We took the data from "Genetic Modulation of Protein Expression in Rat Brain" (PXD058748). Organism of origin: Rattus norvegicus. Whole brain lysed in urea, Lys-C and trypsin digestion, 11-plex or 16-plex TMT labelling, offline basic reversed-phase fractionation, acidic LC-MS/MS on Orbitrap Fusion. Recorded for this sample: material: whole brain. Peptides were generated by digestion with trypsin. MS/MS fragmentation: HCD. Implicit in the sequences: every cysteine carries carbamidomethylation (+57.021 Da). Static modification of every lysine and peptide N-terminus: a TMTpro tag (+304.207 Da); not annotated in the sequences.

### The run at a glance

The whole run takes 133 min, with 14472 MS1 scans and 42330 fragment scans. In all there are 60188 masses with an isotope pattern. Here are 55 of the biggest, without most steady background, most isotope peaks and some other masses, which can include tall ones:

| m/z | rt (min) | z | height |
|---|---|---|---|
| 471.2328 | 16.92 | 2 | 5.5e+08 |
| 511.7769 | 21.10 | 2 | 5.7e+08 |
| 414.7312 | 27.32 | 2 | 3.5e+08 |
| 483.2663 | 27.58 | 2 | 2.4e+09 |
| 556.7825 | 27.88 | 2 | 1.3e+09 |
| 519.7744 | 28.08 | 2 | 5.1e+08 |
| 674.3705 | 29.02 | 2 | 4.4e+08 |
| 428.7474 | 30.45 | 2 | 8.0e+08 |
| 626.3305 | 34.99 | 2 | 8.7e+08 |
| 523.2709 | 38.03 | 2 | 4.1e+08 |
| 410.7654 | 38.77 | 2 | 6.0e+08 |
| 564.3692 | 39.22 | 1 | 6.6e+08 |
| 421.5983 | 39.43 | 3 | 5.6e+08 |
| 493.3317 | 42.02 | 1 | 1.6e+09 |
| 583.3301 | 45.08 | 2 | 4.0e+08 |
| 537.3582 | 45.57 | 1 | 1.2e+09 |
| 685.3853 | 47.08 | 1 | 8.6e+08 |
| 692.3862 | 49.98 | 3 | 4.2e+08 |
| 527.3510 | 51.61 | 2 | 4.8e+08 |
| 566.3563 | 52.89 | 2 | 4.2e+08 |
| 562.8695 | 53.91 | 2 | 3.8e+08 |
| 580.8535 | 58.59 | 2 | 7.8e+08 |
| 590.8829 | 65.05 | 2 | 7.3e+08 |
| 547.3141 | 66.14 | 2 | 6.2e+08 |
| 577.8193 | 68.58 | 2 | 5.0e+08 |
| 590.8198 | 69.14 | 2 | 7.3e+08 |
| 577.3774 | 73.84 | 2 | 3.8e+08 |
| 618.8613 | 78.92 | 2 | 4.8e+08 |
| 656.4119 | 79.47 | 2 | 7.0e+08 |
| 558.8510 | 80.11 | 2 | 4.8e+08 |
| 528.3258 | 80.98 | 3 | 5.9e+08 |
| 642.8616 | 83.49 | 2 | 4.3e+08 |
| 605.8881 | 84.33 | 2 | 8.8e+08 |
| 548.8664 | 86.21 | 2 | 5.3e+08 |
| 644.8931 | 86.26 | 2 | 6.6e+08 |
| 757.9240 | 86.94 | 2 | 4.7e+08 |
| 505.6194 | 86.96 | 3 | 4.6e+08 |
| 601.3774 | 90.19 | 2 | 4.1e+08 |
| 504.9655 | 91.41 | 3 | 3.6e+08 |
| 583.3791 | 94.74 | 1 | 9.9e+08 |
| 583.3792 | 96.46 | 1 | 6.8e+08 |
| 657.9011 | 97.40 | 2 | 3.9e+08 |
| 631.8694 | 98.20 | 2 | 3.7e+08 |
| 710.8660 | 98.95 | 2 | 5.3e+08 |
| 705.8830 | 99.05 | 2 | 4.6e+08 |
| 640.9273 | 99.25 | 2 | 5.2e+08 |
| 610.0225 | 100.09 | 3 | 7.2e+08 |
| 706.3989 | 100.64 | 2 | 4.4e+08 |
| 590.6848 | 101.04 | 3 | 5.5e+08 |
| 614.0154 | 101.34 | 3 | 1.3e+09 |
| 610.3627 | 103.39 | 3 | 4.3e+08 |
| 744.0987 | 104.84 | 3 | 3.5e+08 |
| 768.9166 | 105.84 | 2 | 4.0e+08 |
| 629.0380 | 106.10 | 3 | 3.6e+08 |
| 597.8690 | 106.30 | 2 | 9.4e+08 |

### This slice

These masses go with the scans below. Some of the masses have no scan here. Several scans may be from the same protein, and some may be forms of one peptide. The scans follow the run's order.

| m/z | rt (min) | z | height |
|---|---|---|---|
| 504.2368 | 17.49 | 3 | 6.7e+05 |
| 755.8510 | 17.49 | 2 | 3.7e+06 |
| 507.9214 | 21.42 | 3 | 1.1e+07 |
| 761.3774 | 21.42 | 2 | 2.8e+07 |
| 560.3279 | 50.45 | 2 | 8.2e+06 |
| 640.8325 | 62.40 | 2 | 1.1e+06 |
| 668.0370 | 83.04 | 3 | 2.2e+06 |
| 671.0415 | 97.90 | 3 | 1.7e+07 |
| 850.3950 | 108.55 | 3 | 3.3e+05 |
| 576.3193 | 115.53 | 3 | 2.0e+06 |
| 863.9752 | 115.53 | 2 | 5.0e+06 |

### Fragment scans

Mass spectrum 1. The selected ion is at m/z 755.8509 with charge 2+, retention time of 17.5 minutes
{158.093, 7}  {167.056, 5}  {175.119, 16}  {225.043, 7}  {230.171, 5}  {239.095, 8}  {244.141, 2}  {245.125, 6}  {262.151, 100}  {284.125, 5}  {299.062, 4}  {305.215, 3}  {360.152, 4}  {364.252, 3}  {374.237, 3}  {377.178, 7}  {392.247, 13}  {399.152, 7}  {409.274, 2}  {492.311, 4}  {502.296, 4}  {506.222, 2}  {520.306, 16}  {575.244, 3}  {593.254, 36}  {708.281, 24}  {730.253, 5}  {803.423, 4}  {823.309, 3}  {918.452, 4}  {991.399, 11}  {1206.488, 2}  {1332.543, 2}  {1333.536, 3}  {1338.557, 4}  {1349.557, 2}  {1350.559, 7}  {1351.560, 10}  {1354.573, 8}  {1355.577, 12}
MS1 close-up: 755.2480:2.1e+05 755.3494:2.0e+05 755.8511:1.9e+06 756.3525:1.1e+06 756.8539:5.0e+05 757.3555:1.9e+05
Identified fragments: [(158.093, "y1-NH3+"), (175.119, "y1+"), (244.141, "y2-H2O+"), (245.125, "y2-NH3+"), (262.151, "y2+"), (284.125, "int PAD"), (305.215, "cleaved tag"), (360.152, "y3-NH3+"), (364.252, "a1+"), (377.178, "y3+"), (392.247, "b1+"), (399.152, "int PADD"), (492.311, "a2+"), (502.296, "b2-H2O+"), (506.222, "y4+"), (520.306, "b2+"), (575.244, "y5-H2O+"), (593.254, "y5+"), (708.281, "y6+"), (803.423, "b5+"), (823.309, "y7+"), (918.452, "b6+"), (991.399, "y9+")]
ID: SQPADDSEDSR
Probability correct: 0.99
Protein: Jouberin (Ahi1, Q6DTM3)

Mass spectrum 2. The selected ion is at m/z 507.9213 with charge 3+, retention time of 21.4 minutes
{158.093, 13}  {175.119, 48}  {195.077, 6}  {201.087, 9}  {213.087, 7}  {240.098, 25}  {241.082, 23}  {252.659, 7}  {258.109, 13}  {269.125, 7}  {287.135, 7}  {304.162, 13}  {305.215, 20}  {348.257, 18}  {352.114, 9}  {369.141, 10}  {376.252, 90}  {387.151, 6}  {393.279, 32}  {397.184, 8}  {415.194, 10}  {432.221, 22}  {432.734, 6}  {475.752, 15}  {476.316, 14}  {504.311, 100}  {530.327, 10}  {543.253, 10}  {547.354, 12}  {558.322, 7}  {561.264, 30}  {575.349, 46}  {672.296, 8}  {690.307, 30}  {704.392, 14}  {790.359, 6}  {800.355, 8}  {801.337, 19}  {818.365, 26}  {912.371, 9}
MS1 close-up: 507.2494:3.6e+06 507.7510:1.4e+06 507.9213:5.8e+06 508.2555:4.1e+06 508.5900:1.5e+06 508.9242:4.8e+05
Identified fragments: [(158.093, "y1-NH3+"), (175.119, "y1+"), (201.087, "int AE"), (240.098, "int EQ-H2O"), (258.109, "int EQ"), (287.135, "y2-NH3+"), (304.162, "y2+"), (305.215, "cleaved tag"), (348.257, "a1+"), (369.141, "int EQE-H2O"), (376.252, "b1+"), (387.151, "int EQE"), (415.194, "y3-NH3+"), (432.221, "y3+"), (476.316, "a2+"), (504.311, "b2+"), (543.253, "y4-H2O+"), (547.354, "a3+"), (558.322, "b3-NH3+"), (561.264, "y4+"), (575.349, "b3+"), (672.296, "y5-H2O+"), (690.307, "y5+"), (704.392, "b4+"), (800.355, "y6-H2O+"), (801.337, "y6-NH3+"), (818.365, "y6+")]
ID: AQAEQEEQER
Probability correct: 0.99
Protein: MAP7 domain-containing protein 1 (Map7d1, A0A8I5ZM56)

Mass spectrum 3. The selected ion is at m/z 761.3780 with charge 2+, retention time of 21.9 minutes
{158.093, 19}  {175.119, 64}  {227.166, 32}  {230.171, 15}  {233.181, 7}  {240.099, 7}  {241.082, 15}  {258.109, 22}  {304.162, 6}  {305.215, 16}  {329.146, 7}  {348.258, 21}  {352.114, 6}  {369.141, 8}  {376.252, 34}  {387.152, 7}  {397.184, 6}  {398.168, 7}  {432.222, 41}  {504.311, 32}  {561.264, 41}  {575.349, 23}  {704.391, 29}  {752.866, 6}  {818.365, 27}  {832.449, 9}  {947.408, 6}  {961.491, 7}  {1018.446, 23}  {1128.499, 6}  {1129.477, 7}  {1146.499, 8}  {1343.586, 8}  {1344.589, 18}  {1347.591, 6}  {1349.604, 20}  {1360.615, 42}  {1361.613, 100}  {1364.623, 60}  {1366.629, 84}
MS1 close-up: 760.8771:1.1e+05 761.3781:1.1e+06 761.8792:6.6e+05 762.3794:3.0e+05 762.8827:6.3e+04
Same neutral mass as scan 2, in a different charge state. The peaks in common include that scan's b2+, b3+, b4+, y1+, y2+, y3+, y4+ and y6+.
Identified fragments: [(158.093, "y1-NH3+"), (175.119, "y1+"), (240.099, "int EQ-H2O"), (258.109, "int EQ"), (304.162, "y2+"), (305.215, "cleaved tag"), (329.146, "int QAE"), (348.258, "a1+"), (369.141, "int EQE-H2O"), (376.252, "b1+"), (387.152, "int EQE"), (432.222, "y3+"), (504.311, "b2+"), (561.264, "y4+"), (575.349, "b3+"), (704.391, "b4+"), (752.866, "prec-NH3++"), (818.365, "y6+"), (832.449, "b5+"), (947.408, "y7+"), (961.491, "b6+"), (1018.446, "y8+"), (1128.499, "y9-H2O+"), (1129.477, "y9-NH3+"), (1146.499, "y9+")]
ID: AQAEQEEQER
Probability correct: 0.99
Protein: MAP7 domain-containing protein 1 (Map7d1, A0A8I5ZM56)

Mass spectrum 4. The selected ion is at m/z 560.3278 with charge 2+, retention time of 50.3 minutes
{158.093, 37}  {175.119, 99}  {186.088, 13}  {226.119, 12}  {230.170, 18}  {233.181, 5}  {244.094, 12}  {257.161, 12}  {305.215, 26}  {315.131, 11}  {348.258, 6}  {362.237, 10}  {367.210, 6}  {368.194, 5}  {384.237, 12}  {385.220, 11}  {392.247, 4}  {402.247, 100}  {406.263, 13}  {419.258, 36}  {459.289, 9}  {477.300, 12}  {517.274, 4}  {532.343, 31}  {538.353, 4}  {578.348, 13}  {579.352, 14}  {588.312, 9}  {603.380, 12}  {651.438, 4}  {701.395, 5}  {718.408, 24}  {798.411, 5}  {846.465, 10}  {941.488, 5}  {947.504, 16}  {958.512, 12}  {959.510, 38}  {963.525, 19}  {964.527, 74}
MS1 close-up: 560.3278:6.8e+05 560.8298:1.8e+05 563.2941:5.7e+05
Identified fragments: [(158.093, "y1-NH3+"), (175.119, "y1+"), (244.094, "int DQ"), (257.161, "y2-NH3+"), (305.215, "cleaved tag"), (315.131, "int ADQ"), (384.237, "y3-H2O+"), (385.220, "y3-NH3+"), (402.247, "y3+"), (419.258, "b1+"), (517.274, "y4+"), (532.343, "b2+"), (588.312, "y5+"), (603.380, "b3+"), (701.395, "y6+"), (718.408, "b4+"), (846.465, "b5+")]
ID: NIADQVR
Probability correct: 0.99
Protein: PNMA family member 2 (Pnma2, D4A068)

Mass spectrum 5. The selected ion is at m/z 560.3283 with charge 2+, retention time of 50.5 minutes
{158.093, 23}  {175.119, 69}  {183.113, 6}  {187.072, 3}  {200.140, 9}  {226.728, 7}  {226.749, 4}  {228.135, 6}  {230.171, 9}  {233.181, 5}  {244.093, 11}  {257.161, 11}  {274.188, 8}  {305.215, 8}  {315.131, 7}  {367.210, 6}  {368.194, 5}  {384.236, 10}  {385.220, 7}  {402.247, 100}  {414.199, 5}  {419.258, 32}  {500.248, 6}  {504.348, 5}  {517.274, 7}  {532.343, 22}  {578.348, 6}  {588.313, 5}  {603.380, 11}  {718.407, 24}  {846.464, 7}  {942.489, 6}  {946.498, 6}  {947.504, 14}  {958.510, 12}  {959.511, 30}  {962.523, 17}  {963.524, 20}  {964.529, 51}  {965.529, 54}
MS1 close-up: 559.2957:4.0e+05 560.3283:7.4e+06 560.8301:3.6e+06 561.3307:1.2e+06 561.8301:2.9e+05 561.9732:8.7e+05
Same precursor as scan 4 and at about the same time. Recurring here: scan 4's b2+, b3+, b4+, b5+, y1+, y3+, y4+ and y5+.
Identified fragments: [(158.093, "y1-NH3+"), (175.119, "y1+"), (187.072, "int AD"), (200.140, "int QV-CO"), (228.135, "int QV"), (244.093, "int DQ"), (257.161, "y2-NH3+"), (274.188, "y2+"), (305.215, "cleaved tag"), (315.131, "int ADQ"), (384.236, "y3-H2O+"), (385.220, "y3-NH3+"), (402.247, "y3+"), (414.199, "int ADQV"), (419.258, "b1+"), (500.248, "y4-NH3+"), (504.348, "a2+"), (517.274, "y4+"), (532.343, "b2+"), (588.313, "y5+"), (603.380, "b3+"), (718.407, "b4+"), (846.464, "b5+")]
ID: NIADQVR
Probability correct: 0.99
Protein: PNMA family member 2 (Pnma2, D4A068)

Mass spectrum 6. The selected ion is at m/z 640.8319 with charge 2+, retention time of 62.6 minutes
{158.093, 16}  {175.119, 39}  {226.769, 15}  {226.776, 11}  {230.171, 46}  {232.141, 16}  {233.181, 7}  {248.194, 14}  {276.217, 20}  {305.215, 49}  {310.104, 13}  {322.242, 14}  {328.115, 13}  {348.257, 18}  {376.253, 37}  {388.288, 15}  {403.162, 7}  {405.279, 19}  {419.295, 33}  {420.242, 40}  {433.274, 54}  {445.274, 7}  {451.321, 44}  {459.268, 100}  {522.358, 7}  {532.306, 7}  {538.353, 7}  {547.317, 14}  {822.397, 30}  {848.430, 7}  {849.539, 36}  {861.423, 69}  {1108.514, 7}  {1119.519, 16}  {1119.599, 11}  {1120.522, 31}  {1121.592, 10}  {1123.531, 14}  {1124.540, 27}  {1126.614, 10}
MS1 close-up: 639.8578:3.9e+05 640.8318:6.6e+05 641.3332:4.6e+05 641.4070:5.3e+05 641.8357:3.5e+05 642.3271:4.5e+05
Identified fragments: [(158.093, "y1-NH3+"), (175.119, "y1+"), (232.141, "y2+"), (305.215, "cleaved tag"), (403.162, "int WTD"), (420.242, "b1+"), (459.268, "y4+"), (822.397, "b4+"), (861.423, "y7+")]
ID: DWTDVQGR
Probability correct: 0.90
Protein: DNA repair protein XRCC4 (Xrcc4, A0A8I5Y5Z6)

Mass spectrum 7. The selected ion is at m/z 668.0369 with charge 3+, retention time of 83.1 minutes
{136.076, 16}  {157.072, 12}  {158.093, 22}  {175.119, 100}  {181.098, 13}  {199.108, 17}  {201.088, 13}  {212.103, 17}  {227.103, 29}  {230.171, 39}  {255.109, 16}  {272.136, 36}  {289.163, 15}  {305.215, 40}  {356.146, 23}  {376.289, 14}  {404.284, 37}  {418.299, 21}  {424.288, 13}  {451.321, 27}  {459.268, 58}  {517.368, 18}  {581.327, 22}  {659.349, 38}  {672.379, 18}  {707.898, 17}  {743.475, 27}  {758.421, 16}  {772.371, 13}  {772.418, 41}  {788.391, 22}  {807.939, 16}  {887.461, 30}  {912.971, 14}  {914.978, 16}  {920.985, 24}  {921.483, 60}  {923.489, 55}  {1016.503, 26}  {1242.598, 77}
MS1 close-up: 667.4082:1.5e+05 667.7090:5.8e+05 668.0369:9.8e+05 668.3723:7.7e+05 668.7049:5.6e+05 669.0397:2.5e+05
Identified fragments: [(158.093, "y1-NH3+"), (175.119, "y1+"), (305.215, "cleaved tag"), (459.268, "y4+"), (659.349, "y6+"), (788.391, "y7+"), (1242.598, "y11-H2O+")]
ID: GVALPETIEEAENLGR
Probability correct: 0.90
Protein: Solute carrier family 22 member 1 (Slc22a1, Q63089)

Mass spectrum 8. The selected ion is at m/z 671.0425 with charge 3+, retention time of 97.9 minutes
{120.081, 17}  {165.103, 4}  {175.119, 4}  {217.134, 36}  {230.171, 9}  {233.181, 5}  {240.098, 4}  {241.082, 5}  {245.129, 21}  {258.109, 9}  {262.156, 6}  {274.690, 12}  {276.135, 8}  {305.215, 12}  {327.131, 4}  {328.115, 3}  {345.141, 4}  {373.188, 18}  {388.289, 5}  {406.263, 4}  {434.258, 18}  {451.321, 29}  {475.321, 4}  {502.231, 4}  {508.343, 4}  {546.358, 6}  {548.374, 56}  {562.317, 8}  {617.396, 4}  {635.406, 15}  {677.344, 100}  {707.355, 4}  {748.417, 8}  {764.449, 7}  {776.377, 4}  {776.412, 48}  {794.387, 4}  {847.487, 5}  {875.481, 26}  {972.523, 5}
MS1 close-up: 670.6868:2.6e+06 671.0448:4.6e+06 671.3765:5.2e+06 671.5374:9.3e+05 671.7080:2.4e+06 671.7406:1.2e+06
Identified fragments: [(120.081, "imm(F)"), (217.134, "int PF-CO"), (240.098, "int QE-H2O"), (245.129, "int PF"), (258.109, "int QE"), (274.690, "y2++"), (276.135, "int FQ"), (305.215, "cleaved tag"), (327.131, "int QES-H2O"), (345.141, "int QES"), (373.188, "int PFQ"), (406.263, "a1+"), (434.258, "b1+"), (451.321, "y1+"), (502.231, "int PFQE"), (548.374, "y2+"), (562.317, "b2+"), (617.396, "y3-H2O+"), (635.406, "y3+"), (677.344, "b3+"), (748.417, "a4+"), (764.449, "y4+"), (776.412, "b4+"), (847.487, "a5+"), (875.481, "b5+")]
ID: EQDVVPFQESPK
Probability correct: 0.99
Protein: SH3 and multiple ankyrin repeat domains protein 1 (Shank1, Q9WV48)

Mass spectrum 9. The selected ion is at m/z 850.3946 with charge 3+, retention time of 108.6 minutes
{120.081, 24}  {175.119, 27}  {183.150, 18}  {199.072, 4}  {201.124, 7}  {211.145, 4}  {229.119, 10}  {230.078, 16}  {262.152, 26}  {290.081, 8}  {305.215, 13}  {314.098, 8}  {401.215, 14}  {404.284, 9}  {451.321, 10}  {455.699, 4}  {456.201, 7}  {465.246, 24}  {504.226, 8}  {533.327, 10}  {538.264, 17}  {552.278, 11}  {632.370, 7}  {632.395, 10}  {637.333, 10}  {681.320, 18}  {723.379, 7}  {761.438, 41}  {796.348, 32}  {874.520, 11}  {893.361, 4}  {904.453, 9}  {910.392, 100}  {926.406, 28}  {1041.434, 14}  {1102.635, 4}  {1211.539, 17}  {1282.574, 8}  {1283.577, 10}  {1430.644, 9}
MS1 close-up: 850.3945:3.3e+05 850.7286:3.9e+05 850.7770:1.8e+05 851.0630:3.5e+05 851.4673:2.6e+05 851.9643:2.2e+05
Identified fragments: [(120.081, "imm(F)"), (175.119, "y1+"), (183.150, "int PL-CO"), (201.124, "int ID-CO"), (211.145, "int PL"), (229.119, "int ID"), (230.078, "int DN"), (262.152, "y2+"), (290.081, "int CE"), (305.215, "cleaved tag"), (465.246, "b1+"), (538.264, "y4+"), (552.278, "b2+"), (637.333, "y5+"), (681.320, "b3+"), (796.348, "b4+"), (893.361, "b5-NH3+"), (910.392, "b5+"), (926.406, "y7+"), (1041.434, "y8+"), (1211.539, "y10+"), (1282.574, "y11+"), (1283.577, "y11+ 13C")]
ID: CSEDNPLFAGIDCEVFESR
Probability correct: 0.99
Protein: Calcium-transporting ATPase (Atp2a3, A0ABK0LLV9)

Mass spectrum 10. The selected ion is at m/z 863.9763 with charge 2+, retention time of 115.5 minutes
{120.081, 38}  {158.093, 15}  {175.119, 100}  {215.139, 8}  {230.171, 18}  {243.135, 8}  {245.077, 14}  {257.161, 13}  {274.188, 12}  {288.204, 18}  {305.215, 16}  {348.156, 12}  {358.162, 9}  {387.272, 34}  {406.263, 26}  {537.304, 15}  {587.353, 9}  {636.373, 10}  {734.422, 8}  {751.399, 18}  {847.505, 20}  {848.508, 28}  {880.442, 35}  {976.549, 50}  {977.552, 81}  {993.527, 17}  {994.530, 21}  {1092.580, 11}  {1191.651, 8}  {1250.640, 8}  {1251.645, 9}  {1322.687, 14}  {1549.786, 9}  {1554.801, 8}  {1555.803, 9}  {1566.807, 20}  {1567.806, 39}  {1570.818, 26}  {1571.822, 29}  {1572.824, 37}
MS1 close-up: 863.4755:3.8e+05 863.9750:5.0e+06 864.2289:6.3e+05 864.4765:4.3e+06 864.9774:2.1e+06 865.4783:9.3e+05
Identified fragments: [(120.081, "imm(F)"), (158.093, "y1-NH3+"), (175.119, "y1+"), (215.139, "int EL-CO"), (243.135, "int EL"), (245.077, "int DE"), (257.161, "y2-NH3+"), (274.188, "y2+"), (305.215, "cleaved tag"), (348.156, "int FAE"), (358.162, "int DEL"), (387.272, "y3+"), (406.263, "b1+"), (537.304, "b2+"), (587.353, "y5+"), (636.373, "b3+"), (734.422, "y6+"), (751.399, "b4+"), (847.505, "y7+"), (880.442, "b5+"), (976.549, "y8+"), (993.527, "b6+"), (994.530, "b6+ 13C")]
ID: TMVDELFAEIVR
Probability correct: 0.99
Protein: Ras-related protein Rap-2 (Rap2a, A0ABK0M907)

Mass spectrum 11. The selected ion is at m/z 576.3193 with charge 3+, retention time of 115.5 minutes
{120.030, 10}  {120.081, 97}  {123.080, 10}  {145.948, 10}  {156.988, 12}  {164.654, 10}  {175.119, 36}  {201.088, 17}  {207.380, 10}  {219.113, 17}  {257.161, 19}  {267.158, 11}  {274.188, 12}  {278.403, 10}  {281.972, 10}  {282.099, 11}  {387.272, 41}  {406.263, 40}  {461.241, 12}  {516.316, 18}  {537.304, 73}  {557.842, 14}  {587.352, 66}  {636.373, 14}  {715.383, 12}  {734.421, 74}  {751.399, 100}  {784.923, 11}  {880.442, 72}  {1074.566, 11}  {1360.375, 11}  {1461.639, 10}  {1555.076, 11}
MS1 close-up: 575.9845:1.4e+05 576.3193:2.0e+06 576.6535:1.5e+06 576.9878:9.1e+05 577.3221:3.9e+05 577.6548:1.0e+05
Same neutral mass as scan 10, at another charge and at about the same time. The peaks in common include scan 10's b3+, b4+, b5+, y1+, y2+, y3+, y5+ and y6+.
Identified fragments: [(120.081, "imm(F)"), (175.119, "y1+"), (201.088, "int AE"), (219.113, "int FA"), (257.161, "y2-NH3+"), (274.188, "y2+"), (387.272, "y3+"), (406.263, "b1+"), (461.241, "int ELFA"), (516.316, "y4+"), (537.304, "b2+"), (587.352, "y5+"), (636.373, "b3+"), (734.421, "y6+"), (751.399, "b4+"), (880.442, "b5+")]
ID: TMVDELFAEIVR
Probability correct: 0.99
Protein: Ras-related protein Rap-2 (Rap2a, A0ABK0M907)

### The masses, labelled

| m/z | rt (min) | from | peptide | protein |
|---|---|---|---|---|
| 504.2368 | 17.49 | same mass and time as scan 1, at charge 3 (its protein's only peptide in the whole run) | SQPADDSEDSR | Ahi1 (rests on one peptide) |
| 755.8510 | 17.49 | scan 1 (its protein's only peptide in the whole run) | SQPADDSEDSR | Ahi1 (rests on one peptide) |
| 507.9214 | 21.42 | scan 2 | AQAEQEEQER | Map7d1 |
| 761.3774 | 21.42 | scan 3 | AQAEQEEQER | Map7d1 |
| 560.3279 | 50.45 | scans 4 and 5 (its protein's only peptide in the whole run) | NIADQVR | Pnma2 (rests on one peptide) |
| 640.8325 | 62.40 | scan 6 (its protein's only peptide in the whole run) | DWTDVQGR | Xrcc4 (rests on one peptide) |
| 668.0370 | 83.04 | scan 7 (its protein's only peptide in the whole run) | GVALPETIEEAENLGR | Slc22a1 (rests on one peptide) |
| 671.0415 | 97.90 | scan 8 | EQDVVPFQESPK | Shank1 |
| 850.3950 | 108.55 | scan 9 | CSEDNPLFAGIDCEVFESR | Atp2a3 |
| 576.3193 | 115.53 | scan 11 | TMVDELFAEIVR | Rap2a |
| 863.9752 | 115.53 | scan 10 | TMVDELFAEIVR | Rap2a |